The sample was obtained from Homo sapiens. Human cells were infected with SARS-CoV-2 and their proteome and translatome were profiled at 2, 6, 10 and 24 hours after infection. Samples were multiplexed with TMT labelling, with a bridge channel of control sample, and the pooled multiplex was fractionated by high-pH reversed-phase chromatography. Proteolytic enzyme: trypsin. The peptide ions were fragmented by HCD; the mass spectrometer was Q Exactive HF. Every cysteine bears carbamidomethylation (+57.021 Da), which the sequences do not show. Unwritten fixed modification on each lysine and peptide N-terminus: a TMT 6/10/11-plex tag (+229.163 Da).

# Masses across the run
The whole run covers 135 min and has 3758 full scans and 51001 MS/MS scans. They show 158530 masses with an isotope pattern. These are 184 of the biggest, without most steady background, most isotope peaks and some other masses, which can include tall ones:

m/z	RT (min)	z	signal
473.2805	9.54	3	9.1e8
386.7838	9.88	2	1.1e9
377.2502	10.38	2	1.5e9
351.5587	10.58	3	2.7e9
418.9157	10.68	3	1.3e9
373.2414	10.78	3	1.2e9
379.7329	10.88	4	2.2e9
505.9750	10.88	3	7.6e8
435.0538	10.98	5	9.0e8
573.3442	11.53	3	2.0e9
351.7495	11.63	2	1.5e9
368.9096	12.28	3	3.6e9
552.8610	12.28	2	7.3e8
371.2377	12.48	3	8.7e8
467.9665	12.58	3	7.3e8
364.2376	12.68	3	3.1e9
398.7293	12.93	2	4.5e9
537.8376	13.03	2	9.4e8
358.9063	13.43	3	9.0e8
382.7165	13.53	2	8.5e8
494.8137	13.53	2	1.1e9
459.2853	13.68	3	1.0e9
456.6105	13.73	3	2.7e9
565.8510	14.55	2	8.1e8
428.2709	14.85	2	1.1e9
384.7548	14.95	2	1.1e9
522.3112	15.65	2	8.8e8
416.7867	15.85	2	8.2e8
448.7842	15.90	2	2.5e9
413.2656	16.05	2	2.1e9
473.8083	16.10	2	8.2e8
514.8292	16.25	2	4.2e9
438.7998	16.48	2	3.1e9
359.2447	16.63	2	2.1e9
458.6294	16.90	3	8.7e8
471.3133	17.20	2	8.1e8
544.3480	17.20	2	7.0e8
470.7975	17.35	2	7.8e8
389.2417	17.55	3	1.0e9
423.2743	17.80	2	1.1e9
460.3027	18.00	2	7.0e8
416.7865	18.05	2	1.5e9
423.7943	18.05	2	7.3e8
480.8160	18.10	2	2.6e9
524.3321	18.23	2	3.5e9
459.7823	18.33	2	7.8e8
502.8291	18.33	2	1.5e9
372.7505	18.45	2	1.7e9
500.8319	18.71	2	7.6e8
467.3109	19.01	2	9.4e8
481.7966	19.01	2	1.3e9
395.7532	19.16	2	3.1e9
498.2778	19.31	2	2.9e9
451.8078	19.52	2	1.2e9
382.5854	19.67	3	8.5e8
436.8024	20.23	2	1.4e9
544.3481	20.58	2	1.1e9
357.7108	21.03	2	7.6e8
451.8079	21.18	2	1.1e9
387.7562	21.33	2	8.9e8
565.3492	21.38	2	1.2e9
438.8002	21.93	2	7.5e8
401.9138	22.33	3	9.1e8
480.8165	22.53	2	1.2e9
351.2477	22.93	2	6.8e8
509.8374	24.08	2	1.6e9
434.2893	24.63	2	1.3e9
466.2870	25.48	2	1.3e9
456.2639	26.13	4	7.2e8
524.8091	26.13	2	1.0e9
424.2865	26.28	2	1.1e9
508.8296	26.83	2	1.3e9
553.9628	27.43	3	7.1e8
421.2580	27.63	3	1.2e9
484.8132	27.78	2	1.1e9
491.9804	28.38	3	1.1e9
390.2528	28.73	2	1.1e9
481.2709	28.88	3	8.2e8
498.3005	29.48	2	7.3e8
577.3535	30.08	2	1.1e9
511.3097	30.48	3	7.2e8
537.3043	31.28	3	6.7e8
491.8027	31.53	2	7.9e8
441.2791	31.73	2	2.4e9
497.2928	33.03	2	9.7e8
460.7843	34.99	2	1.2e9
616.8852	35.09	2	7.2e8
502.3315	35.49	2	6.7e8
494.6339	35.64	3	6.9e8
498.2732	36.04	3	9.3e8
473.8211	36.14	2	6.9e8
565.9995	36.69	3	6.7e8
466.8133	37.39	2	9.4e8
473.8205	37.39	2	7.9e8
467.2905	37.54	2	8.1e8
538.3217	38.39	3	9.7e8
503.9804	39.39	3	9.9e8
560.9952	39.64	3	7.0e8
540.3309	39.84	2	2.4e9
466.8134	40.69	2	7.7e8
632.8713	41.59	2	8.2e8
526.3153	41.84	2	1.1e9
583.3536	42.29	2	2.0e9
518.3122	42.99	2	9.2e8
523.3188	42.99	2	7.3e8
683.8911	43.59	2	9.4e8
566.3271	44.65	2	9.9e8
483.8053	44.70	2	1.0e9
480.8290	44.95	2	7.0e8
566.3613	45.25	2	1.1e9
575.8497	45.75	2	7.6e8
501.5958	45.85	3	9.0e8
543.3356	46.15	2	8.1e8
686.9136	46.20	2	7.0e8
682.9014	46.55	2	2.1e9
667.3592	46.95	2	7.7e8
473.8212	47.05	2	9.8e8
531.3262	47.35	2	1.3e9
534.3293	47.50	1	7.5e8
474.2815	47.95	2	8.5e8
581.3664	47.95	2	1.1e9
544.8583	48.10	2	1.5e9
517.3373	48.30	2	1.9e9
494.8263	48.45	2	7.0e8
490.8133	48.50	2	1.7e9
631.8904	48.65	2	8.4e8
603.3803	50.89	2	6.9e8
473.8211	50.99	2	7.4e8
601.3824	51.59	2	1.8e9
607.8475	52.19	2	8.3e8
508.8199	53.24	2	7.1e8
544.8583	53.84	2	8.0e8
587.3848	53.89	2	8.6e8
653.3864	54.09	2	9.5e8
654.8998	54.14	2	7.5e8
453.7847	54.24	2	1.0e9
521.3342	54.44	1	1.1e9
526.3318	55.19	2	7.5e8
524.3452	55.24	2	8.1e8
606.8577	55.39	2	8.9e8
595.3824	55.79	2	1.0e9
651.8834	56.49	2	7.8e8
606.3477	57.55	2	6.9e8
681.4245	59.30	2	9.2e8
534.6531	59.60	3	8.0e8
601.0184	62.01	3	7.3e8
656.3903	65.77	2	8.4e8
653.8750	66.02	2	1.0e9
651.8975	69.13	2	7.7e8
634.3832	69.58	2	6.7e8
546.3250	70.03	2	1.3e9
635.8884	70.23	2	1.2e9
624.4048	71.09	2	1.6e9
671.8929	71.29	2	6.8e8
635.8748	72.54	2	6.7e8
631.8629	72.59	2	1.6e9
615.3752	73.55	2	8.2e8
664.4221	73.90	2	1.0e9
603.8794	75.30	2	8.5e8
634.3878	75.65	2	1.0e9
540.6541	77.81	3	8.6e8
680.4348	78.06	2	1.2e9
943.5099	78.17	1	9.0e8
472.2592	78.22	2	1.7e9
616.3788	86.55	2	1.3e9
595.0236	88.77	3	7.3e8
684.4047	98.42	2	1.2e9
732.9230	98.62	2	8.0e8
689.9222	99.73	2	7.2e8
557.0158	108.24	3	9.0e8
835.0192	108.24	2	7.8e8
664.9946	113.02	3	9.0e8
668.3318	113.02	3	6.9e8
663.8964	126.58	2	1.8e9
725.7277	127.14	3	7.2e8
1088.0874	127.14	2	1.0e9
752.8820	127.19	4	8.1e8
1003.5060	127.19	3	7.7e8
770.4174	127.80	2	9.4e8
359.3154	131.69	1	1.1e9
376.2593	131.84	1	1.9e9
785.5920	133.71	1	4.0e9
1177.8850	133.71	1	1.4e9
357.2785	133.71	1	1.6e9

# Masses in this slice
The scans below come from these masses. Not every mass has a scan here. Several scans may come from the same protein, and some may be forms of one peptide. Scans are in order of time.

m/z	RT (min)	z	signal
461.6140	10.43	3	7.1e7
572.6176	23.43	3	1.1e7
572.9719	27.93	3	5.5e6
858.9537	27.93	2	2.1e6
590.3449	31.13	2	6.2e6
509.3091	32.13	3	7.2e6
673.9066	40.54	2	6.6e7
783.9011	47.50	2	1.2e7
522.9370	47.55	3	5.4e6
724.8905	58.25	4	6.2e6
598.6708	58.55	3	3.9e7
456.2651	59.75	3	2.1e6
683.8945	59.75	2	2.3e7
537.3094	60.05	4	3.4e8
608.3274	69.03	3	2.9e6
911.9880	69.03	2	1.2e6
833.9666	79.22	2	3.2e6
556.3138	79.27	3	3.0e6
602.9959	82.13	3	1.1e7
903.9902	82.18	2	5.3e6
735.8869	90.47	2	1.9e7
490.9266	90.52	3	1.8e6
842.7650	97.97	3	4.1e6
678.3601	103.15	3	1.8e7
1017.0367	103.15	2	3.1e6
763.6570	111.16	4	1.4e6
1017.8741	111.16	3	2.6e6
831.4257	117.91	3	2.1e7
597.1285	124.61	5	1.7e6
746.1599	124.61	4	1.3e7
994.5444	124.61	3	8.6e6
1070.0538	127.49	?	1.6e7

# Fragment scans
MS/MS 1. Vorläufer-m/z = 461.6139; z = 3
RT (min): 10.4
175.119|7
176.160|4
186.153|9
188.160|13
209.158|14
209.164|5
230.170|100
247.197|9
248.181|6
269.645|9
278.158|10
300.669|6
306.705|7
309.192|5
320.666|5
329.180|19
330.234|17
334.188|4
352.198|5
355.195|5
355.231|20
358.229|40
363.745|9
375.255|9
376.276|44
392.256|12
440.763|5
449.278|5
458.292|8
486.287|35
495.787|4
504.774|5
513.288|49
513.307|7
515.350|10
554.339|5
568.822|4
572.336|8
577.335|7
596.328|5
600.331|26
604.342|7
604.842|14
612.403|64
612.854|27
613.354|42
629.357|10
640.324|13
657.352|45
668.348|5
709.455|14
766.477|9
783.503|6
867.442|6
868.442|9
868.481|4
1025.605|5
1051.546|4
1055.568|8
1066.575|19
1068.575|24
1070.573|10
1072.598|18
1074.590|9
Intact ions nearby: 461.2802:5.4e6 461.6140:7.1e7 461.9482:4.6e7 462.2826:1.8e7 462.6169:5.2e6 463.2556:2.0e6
Shortlist:
* QQNGPPRK	firm, 99%
From: PDZ and LIM domain protein 5 (PDLIM5, Q96HC4)
Peaks accounted for:
230.170  cleaved tag
612.403  y3-NH3
657.352  b4
376.276  y1
358.229  b1
486.287  b2
600.331  b3
355.231  y4-NH3 2+
330.234  a1
709.455  y4-NH3
640.324  b4-NH3
392.256  y5 2+
515.350  y2-NH3
629.357  a4
363.745  y4 2+
766.477  y5-NH3
458.292  a2
572.336  a3
306.705  y3-NH3 2+
513.307  y7 2+
783.503  y5
1025.605  y7
449.278  y6 2+
440.763  y6-NH3 2+

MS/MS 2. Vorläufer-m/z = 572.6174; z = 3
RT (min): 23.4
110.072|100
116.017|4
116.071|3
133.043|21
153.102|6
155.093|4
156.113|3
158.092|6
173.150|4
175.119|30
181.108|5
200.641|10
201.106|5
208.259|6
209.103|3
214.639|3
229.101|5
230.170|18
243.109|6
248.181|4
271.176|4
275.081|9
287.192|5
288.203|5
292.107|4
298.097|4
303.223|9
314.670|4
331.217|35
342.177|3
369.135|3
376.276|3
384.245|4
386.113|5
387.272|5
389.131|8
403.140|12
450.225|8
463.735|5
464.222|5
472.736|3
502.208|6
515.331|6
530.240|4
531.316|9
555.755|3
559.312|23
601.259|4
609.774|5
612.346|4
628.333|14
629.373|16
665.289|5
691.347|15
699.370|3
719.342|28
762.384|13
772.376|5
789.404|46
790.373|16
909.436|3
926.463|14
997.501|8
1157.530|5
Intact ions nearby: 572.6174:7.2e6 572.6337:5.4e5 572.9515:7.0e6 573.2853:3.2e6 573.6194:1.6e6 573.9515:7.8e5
Shortlist:
* TPMCAHCNQVIR	firm, 99%
From: PDZ and LIM domain protein 5 (PDLIM5, Q96HC4)
Peaks accounted for:
110.072  H immonium
789.404  y6
331.217  b1
175.119  y1
719.342  b4
559.312  b3
133.043  C(cam) immonium
230.170  cleaved tag
629.373  y5
790.373  b5
691.347  a4
926.463  y7
762.384  a5
403.140  internal-CNQ
531.316  a3
303.223  a1
275.081  internal-CN
997.501  y8
389.131  internal-PMC
158.092  y1-NH3
515.331  y4
243.109  internal-NQ
502.208  internal-CNQV
288.203  y2
387.272  y3
463.735  y7 2+
181.108  internal-AH-CO
1157.530  y9
665.289  b9 2+
229.101  internal-PM
772.376  b5-H2O
464.222  b6 2+
201.106  internal-PM-CO
271.176  y2-NH3
601.259  b8 2+
298.097  internal-HC
612.346  y5-NH3
342.177  internal-NQV
209.103  internal-AH
369.135  internal-CAH

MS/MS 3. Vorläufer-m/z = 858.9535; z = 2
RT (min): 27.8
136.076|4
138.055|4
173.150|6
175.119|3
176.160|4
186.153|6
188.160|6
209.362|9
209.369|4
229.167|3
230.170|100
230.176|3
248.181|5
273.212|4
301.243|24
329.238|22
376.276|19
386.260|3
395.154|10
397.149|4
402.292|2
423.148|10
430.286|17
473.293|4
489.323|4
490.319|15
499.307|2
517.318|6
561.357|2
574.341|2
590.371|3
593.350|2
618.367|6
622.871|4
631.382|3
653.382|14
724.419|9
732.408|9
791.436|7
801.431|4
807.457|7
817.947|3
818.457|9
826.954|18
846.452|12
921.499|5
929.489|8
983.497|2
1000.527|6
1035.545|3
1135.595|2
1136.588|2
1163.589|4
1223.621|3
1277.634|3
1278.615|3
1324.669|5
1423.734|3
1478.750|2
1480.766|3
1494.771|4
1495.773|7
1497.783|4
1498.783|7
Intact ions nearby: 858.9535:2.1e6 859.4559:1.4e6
Shortlist:
* VTSTNNM[Oxidation]AYNK	firm, 99%
From: PDZ and LIM domain protein 5 (PDLIM5, Q96HC4)
Peaks accounted for:
230.170  cleaved tag
301.243  a1
329.238  b1
376.276  y1
826.954  parent-CH4SO 2+
430.286  b2
490.319  y2
653.382  y3
846.452  b6
724.419  y4
818.457  a6
732.408  b5
929.489  b7-CH4SO
807.457  y5-CH4SO
1000.527  b8-CH4SO
618.367  b4
517.318  b3
1324.669  y10-CH4SO
921.499  y6-CH4SO
489.323  a3
473.293  y2-NH3
136.076  Y immonium
1163.589  b9-CH4SO
1035.545  y7-CH4SO
590.371  a4
1223.621  y9-CH4SO
1277.634  b10-CH4SO
1136.588  y8-CH4SO
499.307  b3-H2O
402.292  a2

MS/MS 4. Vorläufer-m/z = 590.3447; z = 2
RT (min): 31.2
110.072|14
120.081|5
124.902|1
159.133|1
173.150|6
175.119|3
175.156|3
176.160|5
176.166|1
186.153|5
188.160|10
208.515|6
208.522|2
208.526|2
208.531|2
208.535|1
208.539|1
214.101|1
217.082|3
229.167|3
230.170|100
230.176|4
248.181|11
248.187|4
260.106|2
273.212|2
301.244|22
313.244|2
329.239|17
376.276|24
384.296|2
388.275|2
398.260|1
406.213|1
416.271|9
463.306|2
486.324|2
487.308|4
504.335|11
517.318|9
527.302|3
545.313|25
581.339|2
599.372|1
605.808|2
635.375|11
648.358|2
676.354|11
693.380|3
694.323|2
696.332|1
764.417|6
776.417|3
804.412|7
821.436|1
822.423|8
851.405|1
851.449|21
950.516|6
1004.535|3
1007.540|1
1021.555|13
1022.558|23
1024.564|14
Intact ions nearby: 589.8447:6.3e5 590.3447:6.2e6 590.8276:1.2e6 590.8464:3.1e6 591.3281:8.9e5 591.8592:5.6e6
Shortlist:
* VSAMDAK	speculative, 30%
* VASMDAK	speculative, 10%
Peaks accounted for under the best match:
230.170  cleaved tag
545.313  y3-NH3
376.276  y1
301.244  a1
851.449  y6
329.239  b1
676.354  y4-NH3
416.271  b2
804.412  b6
764.417  y5
487.308  b3
693.380  y4
776.417  a6
388.275  a2
581.339  parent-H2O 2+
398.260  b2-H2O

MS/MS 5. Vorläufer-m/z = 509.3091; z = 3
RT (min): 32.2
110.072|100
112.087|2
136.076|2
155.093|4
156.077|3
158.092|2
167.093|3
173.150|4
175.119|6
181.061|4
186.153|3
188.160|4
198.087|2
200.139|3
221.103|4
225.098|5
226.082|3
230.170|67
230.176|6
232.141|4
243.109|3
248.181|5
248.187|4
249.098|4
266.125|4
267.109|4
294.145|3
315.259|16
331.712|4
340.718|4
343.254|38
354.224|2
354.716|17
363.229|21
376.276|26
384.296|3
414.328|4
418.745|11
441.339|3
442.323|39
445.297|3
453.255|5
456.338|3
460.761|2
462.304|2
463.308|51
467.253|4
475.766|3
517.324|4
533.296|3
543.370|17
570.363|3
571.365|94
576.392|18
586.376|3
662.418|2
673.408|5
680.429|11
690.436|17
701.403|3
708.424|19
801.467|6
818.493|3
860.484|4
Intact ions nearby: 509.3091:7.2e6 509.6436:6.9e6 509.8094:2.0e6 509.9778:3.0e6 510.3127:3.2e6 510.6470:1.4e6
Shortlist:
* IVEHQNLSK	firm, 99%
From: ESF1 homolog (ESF1, Q9H501)
Peaks accounted for:
110.072  H immonium
571.365  b3
230.170  cleaved tag
463.308  y2
442.323  b2
343.254  b1
376.276  y1
708.424  b4
576.392  y3
354.716  b4 2+
543.370  a3
690.436  y4
315.259  a1
418.745  b5 2+
680.429  a4
801.467  y5-NH3
673.408  y4-NH3
249.098  internal-EH-H2O
414.328  a2
467.253  b6-NH3 2+
266.125  internal-HQ
267.109  internal-EH
818.493  y5
475.766  b6 2+
445.297  y2-H2O
243.109  internal-QN

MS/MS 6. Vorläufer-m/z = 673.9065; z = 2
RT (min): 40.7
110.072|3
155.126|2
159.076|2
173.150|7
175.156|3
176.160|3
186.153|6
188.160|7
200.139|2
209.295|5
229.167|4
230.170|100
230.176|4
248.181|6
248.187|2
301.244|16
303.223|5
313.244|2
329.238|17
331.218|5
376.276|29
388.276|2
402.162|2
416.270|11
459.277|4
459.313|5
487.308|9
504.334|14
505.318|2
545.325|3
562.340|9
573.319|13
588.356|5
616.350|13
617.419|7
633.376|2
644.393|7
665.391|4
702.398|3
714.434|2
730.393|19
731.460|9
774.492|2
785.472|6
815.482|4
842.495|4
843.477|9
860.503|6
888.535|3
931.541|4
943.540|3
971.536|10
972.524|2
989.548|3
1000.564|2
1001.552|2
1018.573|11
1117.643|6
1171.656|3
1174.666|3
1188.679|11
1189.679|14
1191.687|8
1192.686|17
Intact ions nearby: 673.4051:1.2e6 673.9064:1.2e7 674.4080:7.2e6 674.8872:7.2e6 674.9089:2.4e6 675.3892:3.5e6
Shortlist:
* VSAENLQK	firm, 99%
From: Protein diaphanous homolog 1 (DIAPH1, O60610)
Peaks accounted for:
230.170  cleaved tag
376.276  y1
730.393  b5
329.238  b1
301.244  a1
504.334  y2
616.350  b4
416.270  b2
1018.573  y7
971.536  b7
487.308  b3
731.460  y4
843.477  b6
617.419  y3
860.503  y5
588.356  a4
459.313  a3
665.391  parent-NH3 2+
842.495  y5-H2O
815.482  a6
931.541  y6
702.398  a5
943.540  a7
714.434  y4-NH3
159.076  internal-SA
1000.564  y7-H2O
402.162  internal-SAEN
388.276  a2
1001.552  y7-NH3

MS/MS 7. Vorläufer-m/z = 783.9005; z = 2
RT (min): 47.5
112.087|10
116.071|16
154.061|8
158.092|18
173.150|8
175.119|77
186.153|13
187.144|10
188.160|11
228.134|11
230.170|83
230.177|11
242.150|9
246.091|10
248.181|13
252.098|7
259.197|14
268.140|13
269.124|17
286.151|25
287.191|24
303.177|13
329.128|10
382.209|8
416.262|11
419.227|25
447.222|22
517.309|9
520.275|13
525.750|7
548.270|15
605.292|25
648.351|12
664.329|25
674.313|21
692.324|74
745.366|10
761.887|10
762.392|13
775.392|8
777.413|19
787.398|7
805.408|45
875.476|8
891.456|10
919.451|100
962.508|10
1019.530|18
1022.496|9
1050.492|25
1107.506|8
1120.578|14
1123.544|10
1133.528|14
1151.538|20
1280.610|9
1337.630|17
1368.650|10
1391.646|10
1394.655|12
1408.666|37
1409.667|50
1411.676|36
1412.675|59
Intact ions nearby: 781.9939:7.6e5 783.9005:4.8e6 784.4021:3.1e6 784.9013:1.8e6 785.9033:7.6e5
Shortlist:
* GCTGSLNMTLQR	firm, 99%
From: PDZ and LIM domain protein 5 (PDLIM5, Q96HC4)
Peaks accounted for:
919.451  b7
230.170  cleaved tag
175.119  y1
692.324  b5
805.408  b6
605.292  b4
286.151  y2-NH3
1050.492  b8
419.227  a2
664.329  a5
287.191  b1
447.222  b2
674.313  b5-H2O
1151.538  b9
777.413  a6
158.092  y1-NH3
1019.530  y9
548.270  b3
1120.578  y10
259.197  a1
1133.528  b9-H2O
520.275  a3
762.392  y6
303.177  y2
648.351  y5
416.262  y3
228.134  internal-LN
962.508  y8
112.087  R-NH3 immonium
745.366  y6-NH3
891.456  a7
1123.544  a9
246.091  internal-NM
242.150  internal-LQ
1280.610  y11
517.309  y4
1022.496  a8
775.392  parent-NH3 2+
875.476  y7
787.398  b6-H2O

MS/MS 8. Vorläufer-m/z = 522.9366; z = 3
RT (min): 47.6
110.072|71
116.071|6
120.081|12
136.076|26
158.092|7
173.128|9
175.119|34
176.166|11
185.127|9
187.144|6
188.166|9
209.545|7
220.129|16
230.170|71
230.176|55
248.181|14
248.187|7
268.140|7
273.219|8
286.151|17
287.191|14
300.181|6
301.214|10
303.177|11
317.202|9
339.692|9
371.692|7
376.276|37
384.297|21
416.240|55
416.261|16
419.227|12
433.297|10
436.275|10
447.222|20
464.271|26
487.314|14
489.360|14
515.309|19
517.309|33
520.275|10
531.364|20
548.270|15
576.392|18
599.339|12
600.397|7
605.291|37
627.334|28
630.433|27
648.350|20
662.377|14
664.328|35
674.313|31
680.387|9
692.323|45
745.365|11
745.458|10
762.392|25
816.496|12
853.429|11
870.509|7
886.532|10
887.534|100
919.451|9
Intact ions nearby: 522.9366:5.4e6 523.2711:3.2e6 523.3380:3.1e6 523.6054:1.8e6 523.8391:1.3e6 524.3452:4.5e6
The same neutral mass as scan 7, in a different charge state and at about the same time. The peaks in common include scan 7's b5, b7, y1, y2, y3, y4, y5 and y6.
Shortlist:
* GCTGSLNMTLQR	firm, 99%
From: PDZ and LIM domain protein 5 (PDLIM5, Q96HC4)
Peaks accounted for:
230.170  cleaved tag
692.323  b5
605.291  b4
664.328  a5
175.119  y1
517.309  y4
674.313  b5-H2O
762.392  y6
447.222  b2
648.350  y5
286.151  y2-NH3
416.261  y3
548.270  b3
287.191  b1
419.227  a2
745.365  y6-NH3
303.177  y2
520.275  a3
919.451  b7
158.092  y1-NH3

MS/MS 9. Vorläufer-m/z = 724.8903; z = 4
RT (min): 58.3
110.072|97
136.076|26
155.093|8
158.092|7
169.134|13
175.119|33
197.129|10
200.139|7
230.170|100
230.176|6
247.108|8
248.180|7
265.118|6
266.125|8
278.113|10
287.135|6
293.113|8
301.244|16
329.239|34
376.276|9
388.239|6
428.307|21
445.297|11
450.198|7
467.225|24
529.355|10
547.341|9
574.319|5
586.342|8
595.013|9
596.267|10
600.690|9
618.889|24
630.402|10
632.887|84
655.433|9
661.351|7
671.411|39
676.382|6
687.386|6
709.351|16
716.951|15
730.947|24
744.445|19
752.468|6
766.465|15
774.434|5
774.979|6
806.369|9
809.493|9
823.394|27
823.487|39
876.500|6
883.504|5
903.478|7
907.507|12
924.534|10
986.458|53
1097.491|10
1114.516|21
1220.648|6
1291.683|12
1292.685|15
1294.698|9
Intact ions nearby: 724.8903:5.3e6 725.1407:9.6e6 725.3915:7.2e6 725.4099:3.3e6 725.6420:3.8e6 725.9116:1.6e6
Shortlist:
* VVTTNYKPVANHQYNIEYER	firm, 99%
From: General transcription factor IIF subunit 2 (GTF2F2, P13984)
Peaks accounted for:
230.170  cleaved tag
110.072  H immonium
632.887  b7 2+
986.458  y7
823.487  b11 2+
329.239  b1
175.119  y1
823.394  y6
136.076  Y immonium
730.947  b9 2+
467.225  y3
428.307  b2
1114.516  y8
744.445  b5
301.244  a1
709.351  y5
766.465  b10 2+
169.134  internal-PV-CO
907.507  b6
1097.491  y8-NH3
596.267  y4
197.129  internal-PV
529.355  b3
278.113  internal-NY
630.402  b4
595.013  b12 3+
806.369  y6-NH3
266.125  internal-HQ
293.113  internal-EY
158.092  y1-NH3
450.198  y3-NH3
265.118  internal-EY-CO
287.135  y2-NH3
883.504  b12-NH3 2+

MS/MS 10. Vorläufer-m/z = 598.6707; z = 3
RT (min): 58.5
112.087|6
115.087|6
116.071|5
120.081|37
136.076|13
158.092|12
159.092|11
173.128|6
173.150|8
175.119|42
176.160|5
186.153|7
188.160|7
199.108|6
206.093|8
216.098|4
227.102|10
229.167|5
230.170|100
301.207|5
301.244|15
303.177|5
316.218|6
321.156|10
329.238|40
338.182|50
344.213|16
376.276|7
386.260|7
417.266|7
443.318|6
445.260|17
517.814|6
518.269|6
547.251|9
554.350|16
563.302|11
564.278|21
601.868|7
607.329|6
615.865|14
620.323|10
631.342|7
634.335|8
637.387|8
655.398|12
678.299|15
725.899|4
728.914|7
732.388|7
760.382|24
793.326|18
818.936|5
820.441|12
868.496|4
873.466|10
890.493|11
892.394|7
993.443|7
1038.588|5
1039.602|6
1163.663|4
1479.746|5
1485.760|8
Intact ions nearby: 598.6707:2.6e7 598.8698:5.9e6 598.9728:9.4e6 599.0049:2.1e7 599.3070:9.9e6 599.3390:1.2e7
Shortlist:
* NTWELKPEYR	firm, 99%
From: General transcription factor IIF subunit 2 (GTF2F2, P13984)
Peaks accounted for:
230.170  cleaved tag
338.182  y2
175.119  y1
760.382  b4
564.278  y4
445.260  b2
344.213  b1
615.865  b6 2+
136.076  Y immonium
158.092  y1-NH3
159.092  W immonium
321.156  y2-NH3
873.466  b5
547.251  y4-NH3
417.266  a2
631.342  b3
728.914  b8 2+
732.388  a4
517.814  y6 2+
316.218  a1
112.087  R-NH3 immonium
725.899  y9 2+
1163.663  y7

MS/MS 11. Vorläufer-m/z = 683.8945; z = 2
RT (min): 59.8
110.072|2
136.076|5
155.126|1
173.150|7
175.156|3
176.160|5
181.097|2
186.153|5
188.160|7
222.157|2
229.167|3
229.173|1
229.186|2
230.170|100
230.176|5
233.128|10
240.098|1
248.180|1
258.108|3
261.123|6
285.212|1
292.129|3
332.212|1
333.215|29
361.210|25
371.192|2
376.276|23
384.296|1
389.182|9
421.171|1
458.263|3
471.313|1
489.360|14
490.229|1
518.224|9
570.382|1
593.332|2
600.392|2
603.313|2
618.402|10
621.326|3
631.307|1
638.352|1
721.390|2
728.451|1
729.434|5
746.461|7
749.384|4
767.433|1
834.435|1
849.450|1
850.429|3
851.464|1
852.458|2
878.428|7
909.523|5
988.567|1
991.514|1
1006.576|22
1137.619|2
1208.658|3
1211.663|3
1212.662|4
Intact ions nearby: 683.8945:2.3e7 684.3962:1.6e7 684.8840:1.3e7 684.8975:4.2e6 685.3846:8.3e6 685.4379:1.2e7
Shortlist:
* MPYQEIK	firm, 99%
From: Protein diaphanous homolog 1 (DIAPH1, O60610)
Peaks accounted for:
230.170  cleaved tag
333.215  a1
361.210  b1
376.276  y1
1006.576  y6
489.360  y2
233.128  internal-PY-CO
618.402  y3
518.224  internal-PYQE
389.182  internal-PYQ
878.428  b5
746.461  y4
261.123  internal-PY
909.523  y5
136.076  Y immonium
729.434  y4-NH3
749.384  b4
621.326  b3
258.108  internal-QE
850.429  a5
292.129  internal-YQ
458.263  b2
593.332  a3
371.192  internal-QEI
721.390  a4
603.313  b3-H2O
600.392  y3-H2O
631.307  internal-PYQEI
421.171  internal-YQE
728.451  y4-H2O
991.514  b6
988.567  y6-H2O
240.098  internal-QE-H2O

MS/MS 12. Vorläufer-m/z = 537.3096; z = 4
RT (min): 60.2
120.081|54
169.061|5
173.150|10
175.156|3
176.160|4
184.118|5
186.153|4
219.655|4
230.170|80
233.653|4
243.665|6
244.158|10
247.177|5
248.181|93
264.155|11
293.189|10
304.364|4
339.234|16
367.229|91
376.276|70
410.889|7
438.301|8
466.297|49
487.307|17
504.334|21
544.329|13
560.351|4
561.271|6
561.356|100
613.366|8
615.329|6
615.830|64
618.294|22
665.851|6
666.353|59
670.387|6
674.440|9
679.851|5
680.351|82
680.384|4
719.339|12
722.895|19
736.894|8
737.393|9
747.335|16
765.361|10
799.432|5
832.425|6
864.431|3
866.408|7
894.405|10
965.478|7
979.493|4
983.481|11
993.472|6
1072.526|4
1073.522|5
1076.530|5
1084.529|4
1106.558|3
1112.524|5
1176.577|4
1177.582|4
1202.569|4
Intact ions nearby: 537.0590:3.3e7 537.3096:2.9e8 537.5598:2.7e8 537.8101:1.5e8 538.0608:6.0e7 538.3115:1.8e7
Shortlist:
* HVAMEMKADINAK as its M+1 isotope	tentative, 45%
From: Adenylate cyclase type 5 (ADCY5, O95622), if the peptide is right
Peaks accounted for:
561.356  y3
367.229  b1
230.170  cleaved tag
376.276  y1
466.297  b2
339.234  a1
544.329  y3-NH3
674.440  y4
438.301  a2
184.118  b1 2+
233.653  b2 2+

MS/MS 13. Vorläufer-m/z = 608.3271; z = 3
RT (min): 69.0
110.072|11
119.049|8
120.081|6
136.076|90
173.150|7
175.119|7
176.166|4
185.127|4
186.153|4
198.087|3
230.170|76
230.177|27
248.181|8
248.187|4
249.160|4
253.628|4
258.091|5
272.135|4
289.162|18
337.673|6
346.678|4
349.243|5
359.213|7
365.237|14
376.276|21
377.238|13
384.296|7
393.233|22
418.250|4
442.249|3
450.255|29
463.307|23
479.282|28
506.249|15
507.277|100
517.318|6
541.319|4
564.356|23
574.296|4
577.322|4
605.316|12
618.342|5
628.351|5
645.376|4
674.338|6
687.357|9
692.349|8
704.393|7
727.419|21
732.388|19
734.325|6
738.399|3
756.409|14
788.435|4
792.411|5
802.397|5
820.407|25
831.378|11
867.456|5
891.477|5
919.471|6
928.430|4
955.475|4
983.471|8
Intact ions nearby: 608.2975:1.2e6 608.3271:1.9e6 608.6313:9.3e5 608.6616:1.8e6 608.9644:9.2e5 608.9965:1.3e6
Shortlist:
* EM[Oxidation]VSQYLYTSK	firm, 99%
From: Protein diaphanous homolog 1 (DIAPH1, O60610)
Peaks accounted for:
136.076  Y immonium
230.170  cleaved tag
820.407  b5
463.307  y2
564.356  y3
376.276  y1
727.419  y4
506.249  b2
756.409  b5-CH4SO
605.316  b3
983.471  b6
692.349  b4
359.213  b1
674.338  b4-H2O
919.471  b6-CH4SO
628.351  b4-CH4SO
792.411  a5
802.397  b5-H2O
577.322  a3
541.319  b3-CH4SO
955.475  a6
442.249  b2-CH4SO

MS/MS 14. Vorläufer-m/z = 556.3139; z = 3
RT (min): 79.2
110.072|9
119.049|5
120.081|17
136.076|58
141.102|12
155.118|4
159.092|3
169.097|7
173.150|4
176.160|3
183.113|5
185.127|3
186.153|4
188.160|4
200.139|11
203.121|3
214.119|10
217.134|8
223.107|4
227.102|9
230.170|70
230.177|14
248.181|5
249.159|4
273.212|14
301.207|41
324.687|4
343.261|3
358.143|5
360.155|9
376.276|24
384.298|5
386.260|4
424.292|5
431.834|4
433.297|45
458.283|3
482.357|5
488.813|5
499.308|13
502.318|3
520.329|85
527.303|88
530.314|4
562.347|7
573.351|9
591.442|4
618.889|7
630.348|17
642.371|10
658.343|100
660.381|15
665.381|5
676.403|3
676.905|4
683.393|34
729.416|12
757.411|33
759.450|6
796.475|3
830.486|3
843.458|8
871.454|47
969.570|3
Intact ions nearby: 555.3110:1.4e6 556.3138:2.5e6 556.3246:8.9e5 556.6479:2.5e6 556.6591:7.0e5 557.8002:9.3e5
Shortlist:
* APEMVNLYSGK	firm, 99%
From: AP2-associated protein kinase 1 (AAK1, Q2M2I8)
Peaks accounted for:
658.343  b4
527.303  b3
520.329  y3
230.170  cleaved tag
136.076  Y immonium
871.454  b6
433.297  y2
301.207  b1
683.393  y4
757.411  b5
376.276  y1
630.348  a4
273.212  a1
499.308  a3
729.416  a5
214.119  internal-VN
227.102  internal-PE
843.458  a6
358.143  internal-PEM
665.381  y4-H2O
796.475  y5
502.318  y3-H2O

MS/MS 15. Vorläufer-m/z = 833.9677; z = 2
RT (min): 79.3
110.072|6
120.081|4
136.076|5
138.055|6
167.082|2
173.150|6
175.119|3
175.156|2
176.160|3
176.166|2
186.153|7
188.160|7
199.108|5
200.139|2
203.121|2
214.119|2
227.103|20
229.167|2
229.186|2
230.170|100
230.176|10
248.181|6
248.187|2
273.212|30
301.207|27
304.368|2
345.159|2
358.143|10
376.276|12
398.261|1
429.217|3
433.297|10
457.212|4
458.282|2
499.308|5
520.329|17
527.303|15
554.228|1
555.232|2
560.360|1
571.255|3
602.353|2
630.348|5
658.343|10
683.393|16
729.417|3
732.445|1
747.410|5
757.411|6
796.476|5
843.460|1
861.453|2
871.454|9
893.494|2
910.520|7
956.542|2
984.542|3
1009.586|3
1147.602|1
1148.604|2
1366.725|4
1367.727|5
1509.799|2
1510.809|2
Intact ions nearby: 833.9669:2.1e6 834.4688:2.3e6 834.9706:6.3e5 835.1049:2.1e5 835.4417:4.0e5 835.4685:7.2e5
Same neutral mass as scan 14, in a different charge state and at about the same time. Recurring here: that scan's b4, b5, b6, y1, y2, y3, y4 and y5.
Shortlist:
* APEMVNLYSGK	firm, 99%
From: AP2-associated protein kinase 1 (AAK1, Q2M2I8)
Peaks accounted for:
230.170  cleaved tag
273.212  a1
301.207  b1
227.103  internal-PE
520.329  y3
683.393  y4
527.303  b3
376.276  y1
358.143  internal-PEM
658.343  b4
433.297  y2
871.454  b6
910.520  y6
757.411  b5
796.476  y5
199.108  internal-PE-CO
1367.727  y10 iso1
136.076  Y immonium
499.308  a3
630.348  a4
1366.725  y10
457.212  internal-PEMV
1009.586  y7
729.417  a5
984.542  b7
571.255  internal-PEMVN
214.119  internal-VN
893.494  y6-NH3
345.159  internal-MVN
956.542  a7
1148.604  b8 iso1
1147.602  b8
398.261  b2
843.460  a6

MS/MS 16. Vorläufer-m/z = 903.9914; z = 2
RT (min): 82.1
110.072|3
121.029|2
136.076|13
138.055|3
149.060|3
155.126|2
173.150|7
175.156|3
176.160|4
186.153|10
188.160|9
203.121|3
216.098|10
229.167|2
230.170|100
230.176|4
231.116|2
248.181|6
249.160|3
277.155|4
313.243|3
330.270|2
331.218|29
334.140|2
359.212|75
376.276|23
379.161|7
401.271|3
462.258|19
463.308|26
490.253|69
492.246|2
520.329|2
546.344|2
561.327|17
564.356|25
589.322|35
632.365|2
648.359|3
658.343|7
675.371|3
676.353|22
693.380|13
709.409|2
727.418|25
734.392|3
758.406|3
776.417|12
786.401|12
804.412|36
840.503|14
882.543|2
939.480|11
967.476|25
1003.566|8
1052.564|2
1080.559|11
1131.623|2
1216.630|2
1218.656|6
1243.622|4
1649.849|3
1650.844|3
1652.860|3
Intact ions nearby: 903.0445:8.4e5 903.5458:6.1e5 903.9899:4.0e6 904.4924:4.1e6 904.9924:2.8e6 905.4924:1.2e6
Against scan 13, this peptide measures about 15.99 Da lighter. Recurring here: scan 13's b1, y1, y2, y3 and y4. Moved by the same mass: that scan's b2 to 490.253, b3 to 589.322, b4 to 676.353, b5 to 804.412, b6 to 967.476.
Shortlist:
* EMVSQYLYTSK	firm, 99%
From: Protein diaphanous homolog 1 (DIAPH1, O60610)
Peaks accounted for:
230.170  cleaved tag
359.212  b1
490.253  b2
804.412  b5
589.322  b3
331.218  a1
463.308  y2
564.356  y3
727.418  y4
967.476  b6
376.276  y1
676.353  b4
462.258  a2
561.327  a3
840.503  y5
136.076  Y immonium
776.417  a5
786.401  b5-H2O
1080.559  b7
939.480  a6
216.098  internal-SQ
1003.566  y6
658.343  b4-H2O
379.161  internal-SQY
1218.656  y8
277.155  internal-YL
1243.622  b8
249.160  internal-YL-CO
648.359  a4
203.121  internal-MV-CO
231.116  internal-MV
709.409  y4-H2O
1052.564  a7
492.246  internal-SQYL
1131.623  y7
546.344  y3-H2O

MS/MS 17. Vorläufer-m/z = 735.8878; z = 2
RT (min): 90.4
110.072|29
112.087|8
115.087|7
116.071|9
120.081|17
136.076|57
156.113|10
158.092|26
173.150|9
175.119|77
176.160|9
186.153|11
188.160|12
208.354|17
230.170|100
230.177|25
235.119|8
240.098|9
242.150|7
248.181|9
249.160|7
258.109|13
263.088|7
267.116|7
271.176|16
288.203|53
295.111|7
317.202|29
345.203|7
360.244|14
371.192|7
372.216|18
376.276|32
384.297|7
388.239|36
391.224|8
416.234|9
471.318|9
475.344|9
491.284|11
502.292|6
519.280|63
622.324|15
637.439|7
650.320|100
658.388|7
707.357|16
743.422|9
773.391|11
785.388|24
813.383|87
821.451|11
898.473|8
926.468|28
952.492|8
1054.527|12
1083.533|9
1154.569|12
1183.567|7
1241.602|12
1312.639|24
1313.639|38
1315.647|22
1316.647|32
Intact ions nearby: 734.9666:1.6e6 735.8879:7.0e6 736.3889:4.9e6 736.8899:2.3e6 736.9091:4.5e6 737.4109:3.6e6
Shortlist:
* SAMMYIQELR	firm, 99%
From: Protein diaphanous homolog 1 (DIAPH1, O60610)
Peaks accounted for:
230.170  cleaved tag
650.320  b4
813.383  b5
175.119  y1
519.280  b3
136.076  Y immonium
288.203  y2
388.239  b2
317.202  b1
926.468  b6
158.092  y1-NH3
785.388  a5
271.176  y2-NH3
622.324  a4
360.244  a2
258.109  internal-QE
1154.569  y9
1054.527  b7
491.284  a3
821.451  y6
1083.533  y8
240.098  internal-QE-H2O
952.492  y7
898.473  a6
112.087  R-NH3 immonium
242.150  internal-IQ
263.088  internal-MM
295.111  internal-MY
267.116  internal-MY-CO
658.388  y5
1183.567  b8
371.192  internal-IQE

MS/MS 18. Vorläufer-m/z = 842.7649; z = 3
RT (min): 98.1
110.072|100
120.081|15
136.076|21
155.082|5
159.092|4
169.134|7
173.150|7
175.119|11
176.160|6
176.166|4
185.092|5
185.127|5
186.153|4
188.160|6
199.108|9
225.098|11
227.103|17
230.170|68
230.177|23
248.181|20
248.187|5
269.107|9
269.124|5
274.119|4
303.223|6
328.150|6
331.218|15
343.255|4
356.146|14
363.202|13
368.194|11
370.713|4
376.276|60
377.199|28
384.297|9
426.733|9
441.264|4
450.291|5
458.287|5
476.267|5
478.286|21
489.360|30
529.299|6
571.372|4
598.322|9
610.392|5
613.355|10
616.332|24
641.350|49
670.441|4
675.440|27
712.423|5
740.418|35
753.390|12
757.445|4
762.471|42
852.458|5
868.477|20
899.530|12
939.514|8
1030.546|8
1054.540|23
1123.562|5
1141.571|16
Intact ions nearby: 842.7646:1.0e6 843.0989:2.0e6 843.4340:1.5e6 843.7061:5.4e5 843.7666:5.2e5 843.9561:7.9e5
Shortlist:
* TFYVQADSPEEMHSWIK	firm, 99%
From: Pleckstrin homology domain-containing family A member 1 (PLEKHA1, Q9HB21)
Peaks accounted for:
110.072  H immonium
230.170  cleaved tag
376.276  y1
641.350  b3
762.471  y4
740.418  b4
489.360  y2
675.440  y3
1054.540  b7
478.286  b2
136.076  Y immonium
868.477  b5
227.103  internal-PE
1141.571  b8
120.081  F immonium
331.218  b1
356.146  internal-PEE
899.530  y5
225.098  internal-HS
613.355  a3
199.108  internal-PE-CO
269.107  internal-MH
939.514  b6
303.223  a1
1123.562  b8-H2O
185.092  internal-SP
712.423  a4
450.291  a2
441.264  y5-H2O 2+
274.119  internal-SW
159.092  W immonium

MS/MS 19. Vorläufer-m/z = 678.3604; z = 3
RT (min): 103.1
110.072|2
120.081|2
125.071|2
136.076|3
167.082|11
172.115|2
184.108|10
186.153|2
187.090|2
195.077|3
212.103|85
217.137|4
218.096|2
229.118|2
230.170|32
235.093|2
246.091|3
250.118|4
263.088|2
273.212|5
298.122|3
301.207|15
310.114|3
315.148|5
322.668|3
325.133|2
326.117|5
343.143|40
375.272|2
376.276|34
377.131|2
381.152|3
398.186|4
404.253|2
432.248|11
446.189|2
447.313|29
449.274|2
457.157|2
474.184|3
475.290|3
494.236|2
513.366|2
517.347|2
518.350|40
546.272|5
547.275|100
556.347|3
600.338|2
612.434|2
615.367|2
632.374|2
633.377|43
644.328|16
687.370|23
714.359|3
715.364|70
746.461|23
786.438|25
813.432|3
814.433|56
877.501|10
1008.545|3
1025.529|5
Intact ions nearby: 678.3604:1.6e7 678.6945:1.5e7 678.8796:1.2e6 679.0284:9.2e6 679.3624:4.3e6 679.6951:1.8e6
Shortlist:
* AMDPAVPNMMIDAAK	firm, 99%
From: Protein diaphanous homolog 1 (DIAPH1, O60610)
Peaks accounted for:
547.275  b3
212.103  internal-PN
715.364  b5
814.433  b6
633.377  y4
518.350  y3
343.143  internal-PNM
376.276  y1
230.170  cleaved tag
447.313  y2
786.438  a6
687.370  a5
746.461  y5
644.328  b4
301.207  b1
432.248  b2
184.108  internal-PN-CO
877.501  y6
273.212  a1
1025.529  b8
474.184  internal-PNMM
246.091  internal-NM
1008.545  y7
235.093  internal-MM-CO
404.253  a2
263.088  internal-MM
377.131  internal-NMM
229.118  internal-ID
218.096  internal-NM-CO
615.367  y4-H2O

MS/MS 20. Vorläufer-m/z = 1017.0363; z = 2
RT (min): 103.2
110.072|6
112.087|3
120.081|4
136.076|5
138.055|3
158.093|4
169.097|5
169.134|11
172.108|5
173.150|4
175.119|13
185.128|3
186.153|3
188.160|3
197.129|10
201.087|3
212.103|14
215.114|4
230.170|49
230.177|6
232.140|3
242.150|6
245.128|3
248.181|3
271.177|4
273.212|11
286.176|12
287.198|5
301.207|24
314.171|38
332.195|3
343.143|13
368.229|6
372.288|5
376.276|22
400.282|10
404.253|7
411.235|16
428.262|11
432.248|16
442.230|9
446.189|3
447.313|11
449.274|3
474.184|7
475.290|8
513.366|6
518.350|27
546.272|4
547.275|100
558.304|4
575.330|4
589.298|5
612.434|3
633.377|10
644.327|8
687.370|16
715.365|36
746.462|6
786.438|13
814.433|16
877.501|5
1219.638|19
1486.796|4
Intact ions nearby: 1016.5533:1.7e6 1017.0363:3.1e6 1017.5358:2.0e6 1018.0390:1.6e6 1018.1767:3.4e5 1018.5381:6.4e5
Same neutral mass as scan 19, in a different charge state and at about the same time. Recurring here: that scan's b5, b6, y1, y2, y3, y4, y5 and y6.
Shortlist:
* AMDPAVPNMMIDAAK	firm, 99%
From: Protein diaphanous homolog 1 (DIAPH1, O60610)
Peaks accounted for:
547.275  b3
230.170  cleaved tag
715.365  b5
518.350  y3
301.207  b1
376.276  y1
1219.638  y9
432.248  b2
687.370  a5
814.433  b6
212.103  internal-PN
343.143  internal-PNM
786.438  a6
169.134  internal-VP-CO
273.212  a1
447.313  y2
633.377  y4
197.129  internal-VP
644.327  b4
474.184  internal-PNMM
404.253  a2
746.462  y5
169.097  internal-PA
877.501  y6
1486.796  y12

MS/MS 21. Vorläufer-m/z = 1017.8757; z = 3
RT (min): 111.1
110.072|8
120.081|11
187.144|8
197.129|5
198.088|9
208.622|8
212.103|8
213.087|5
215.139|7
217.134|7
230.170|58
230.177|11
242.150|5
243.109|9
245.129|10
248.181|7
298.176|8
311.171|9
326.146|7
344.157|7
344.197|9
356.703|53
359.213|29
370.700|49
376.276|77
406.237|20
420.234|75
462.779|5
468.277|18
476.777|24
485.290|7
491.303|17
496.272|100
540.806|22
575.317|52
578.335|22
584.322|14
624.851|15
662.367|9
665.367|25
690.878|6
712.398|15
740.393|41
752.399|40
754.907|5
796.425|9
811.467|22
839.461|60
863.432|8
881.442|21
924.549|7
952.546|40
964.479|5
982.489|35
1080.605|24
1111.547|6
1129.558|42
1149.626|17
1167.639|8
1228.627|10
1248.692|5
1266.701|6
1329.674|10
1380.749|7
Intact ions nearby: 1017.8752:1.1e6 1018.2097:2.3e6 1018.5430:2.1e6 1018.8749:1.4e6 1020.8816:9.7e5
Shortlist:
* EHPFVLQSVGGQTLTVFTESSSDK	firm, 99%
From: General transcription factor IIF subunit 2 (GTF2F2, P13984)
Peaks accounted for:
496.272  b2
376.276  y1
420.234  b5 2+
839.461  b5
230.170  cleaved tag
575.317  b3-H2O
370.700  b4 2+
1129.558  y8
740.393  b4
952.546  b6
752.399  y5
982.489  y7
359.213  b1
665.367  y4
1080.605  b7
476.777  b6 2+
540.806  b7 2+
811.467  a5
578.335  y3
881.442  y6
468.277  a2
491.303  y2
1149.626  b8-H2O
712.398  a4
624.851  b9-H2O 2+
584.322  b8 2+
120.081  F immonium
1329.674  y10
1228.627  y9
245.129  internal-PF
344.197  internal-PFV
796.425  b13-H2O 2+
243.109  internal-GGQ
662.367  b10 2+
863.432  y6-H2O
1167.639  b8
187.144  internal-TL-CO
110.072  H immonium
924.549  a6
217.134  internal-PF-CO
215.139  internal-TL
344.157  internal-GGQT
1380.749  b11
690.878  b11 2+
1266.701  b9
1111.547  y8-H2O
197.129  internal-TL-H2O
754.907  b12 2+
964.479  y7-H2O
1248.692  b9-H2O
242.150  internal-LQ

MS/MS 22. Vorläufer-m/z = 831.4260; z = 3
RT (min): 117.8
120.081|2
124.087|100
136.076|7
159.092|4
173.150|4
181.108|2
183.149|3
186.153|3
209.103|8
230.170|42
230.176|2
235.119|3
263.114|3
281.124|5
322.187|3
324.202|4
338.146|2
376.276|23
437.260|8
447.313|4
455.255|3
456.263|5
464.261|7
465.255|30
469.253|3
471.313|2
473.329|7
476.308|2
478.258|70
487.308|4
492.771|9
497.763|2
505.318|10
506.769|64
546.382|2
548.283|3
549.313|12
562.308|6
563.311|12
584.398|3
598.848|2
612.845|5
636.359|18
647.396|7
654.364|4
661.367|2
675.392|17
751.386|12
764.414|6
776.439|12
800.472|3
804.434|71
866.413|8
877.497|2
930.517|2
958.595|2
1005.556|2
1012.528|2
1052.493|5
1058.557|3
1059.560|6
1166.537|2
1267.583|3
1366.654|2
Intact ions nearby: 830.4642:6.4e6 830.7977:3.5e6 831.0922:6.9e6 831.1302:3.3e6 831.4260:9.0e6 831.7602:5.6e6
Shortlist: no reliable match

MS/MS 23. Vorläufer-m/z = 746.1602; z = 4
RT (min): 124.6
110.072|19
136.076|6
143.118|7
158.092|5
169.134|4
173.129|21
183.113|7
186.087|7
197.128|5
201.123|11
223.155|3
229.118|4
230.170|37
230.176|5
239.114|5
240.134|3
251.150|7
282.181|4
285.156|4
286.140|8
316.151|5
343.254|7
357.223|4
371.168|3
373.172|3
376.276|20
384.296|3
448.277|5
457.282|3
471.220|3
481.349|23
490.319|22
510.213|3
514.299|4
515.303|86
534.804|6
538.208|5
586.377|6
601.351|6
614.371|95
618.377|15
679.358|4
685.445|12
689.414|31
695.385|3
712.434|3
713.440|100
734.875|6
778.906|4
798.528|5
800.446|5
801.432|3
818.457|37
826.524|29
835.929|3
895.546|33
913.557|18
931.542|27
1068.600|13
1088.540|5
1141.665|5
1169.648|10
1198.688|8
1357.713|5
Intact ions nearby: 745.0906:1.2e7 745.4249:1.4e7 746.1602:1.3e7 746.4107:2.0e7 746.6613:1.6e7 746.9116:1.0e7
Shortlist:
* IGDVVLSIDGINAQGMTHLEAQNK	firm, 99%
From: PDZ and LIM domain protein 5 (PDLIM5, Q96HC4)
Peaks accounted for:
713.440  b5
614.371  b4
515.303  b3
818.457  y5
230.170  cleaved tag
895.546  b7-H2O
689.414  y4
826.524  b6
931.542  y6
490.319  y2
173.129  internal-LS-CO
376.276  y1
110.072  H immonium
913.557  b7
618.377  y3
1068.600  y7
685.445  a5
201.123  internal-LS
1169.648  y8
1198.688  b10
286.140  internal-IDG
186.087  internal-NA
183.113  internal-LS-H2O
343.254  b1
251.150  internal-HL
534.804  y7 2+
601.351  y3-NH3
586.377  a4
734.875  y11-NH3 2+
239.114  internal-TH
1141.665  b9
316.151  internal-SID
800.446  y5-H2O
158.092  internal-NA-CO
1357.713  y10
798.528  a6
285.156  internal-GIN
679.358  y10 2+
229.118  internal-ID
778.906  y12 2+
801.432  y5-NH3
373.172  internal-SIDG
835.929  y13 2+
371.168  internal-NAQG
223.155  internal-HL-CO

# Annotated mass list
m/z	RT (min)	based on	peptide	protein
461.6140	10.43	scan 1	QQNGPPRK	PDLIM5
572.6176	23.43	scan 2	TPMCAHCNQVIR	PDLIM5
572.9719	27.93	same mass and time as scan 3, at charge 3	VTSTNNM[Oxidation]AYNK	PDLIM5
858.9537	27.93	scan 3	VTSTNNM[Oxidation]AYNK	PDLIM5
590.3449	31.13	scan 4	VSAMDAK (only a guess)	-
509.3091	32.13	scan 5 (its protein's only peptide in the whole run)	IVEHQNLSK	ESF1 (rests on one peptide)
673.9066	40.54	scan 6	VSAENLQK	DIAPH1
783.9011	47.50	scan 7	GCTGSLNMTLQR	PDLIM5
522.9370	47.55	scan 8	GCTGSLNMTLQR	PDLIM5
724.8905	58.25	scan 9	VVTTNYKPVANHQYNIEYER	GTF2F2
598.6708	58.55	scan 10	NTWELKPEYR	GTF2F2
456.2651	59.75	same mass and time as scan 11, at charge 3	MPYQEIK	DIAPH1
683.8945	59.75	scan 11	MPYQEIK	DIAPH1
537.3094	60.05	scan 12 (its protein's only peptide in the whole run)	HVAMEMKADINAK as its M+1 isotope (only a guess)	ADCY5, if the peptide is right (rests on one peptide)
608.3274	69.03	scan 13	EM[Oxidation]VSQYLYTSK	DIAPH1
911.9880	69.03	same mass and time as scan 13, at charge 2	EM[Oxidation]VSQYLYTSK	DIAPH1
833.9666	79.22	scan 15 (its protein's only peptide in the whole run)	APEMVNLYSGK	AAK1 (rests on one peptide)
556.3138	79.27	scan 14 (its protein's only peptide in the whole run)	APEMVNLYSGK	AAK1 (rests on one peptide)
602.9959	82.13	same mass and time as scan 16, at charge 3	EMVSQYLYTSK	DIAPH1
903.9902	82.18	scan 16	EMVSQYLYTSK	DIAPH1
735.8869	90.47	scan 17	SAMMYIQELR	DIAPH1
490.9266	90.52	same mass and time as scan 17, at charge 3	SAMMYIQELR	DIAPH1
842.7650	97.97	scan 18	TFYVQADSPEEMHSWIK	PLEKHA1
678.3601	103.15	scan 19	AMDPAVPNMMIDAAK	DIAPH1
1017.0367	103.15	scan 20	AMDPAVPNMMIDAAK	DIAPH1
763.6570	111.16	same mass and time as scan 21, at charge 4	EHPFVLQSVGGQTLTVFTESSSDK	GTF2F2
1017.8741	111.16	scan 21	EHPFVLQSVGGQTLTVFTESSSDK	GTF2F2
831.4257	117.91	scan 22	unknown	-
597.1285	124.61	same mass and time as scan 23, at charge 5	IGDVVLSIDGINAQGMTHLEAQNK	PDLIM5
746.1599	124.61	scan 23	IGDVVLSIDGINAQGMTHLEAQNK	PDLIM5
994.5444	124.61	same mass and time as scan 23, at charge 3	IGDVVLSIDGINAQGMTHLEAQNK	PDLIM5
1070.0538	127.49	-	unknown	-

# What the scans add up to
- Scans 1, 2, 3, 7, 8 and 23: 5 peptides of PDZ and LIM domain protein 5 (PDLIM5, Q96HC4). These scans cover residues 46-69, 72-83, 117-127, 234-241 and 417-428 of its 596 residues.
- Scans 6, 11, 13, 16, 17, 19 and 20: 5 peptides of Protein diaphanous homolog 1 (DIAPH1, O60610). These scans cover residues 123-133, 144-153, 247-261, 869-875 and 1050-1057 of its 1272 residues.
- Scans 9, 10 and 21: 3 peptides of General transcription factor IIF subunit 2 (GTF2F2, P13984). These scans cover residues 80-103, 148-167 and 231-240 of its 249 residues.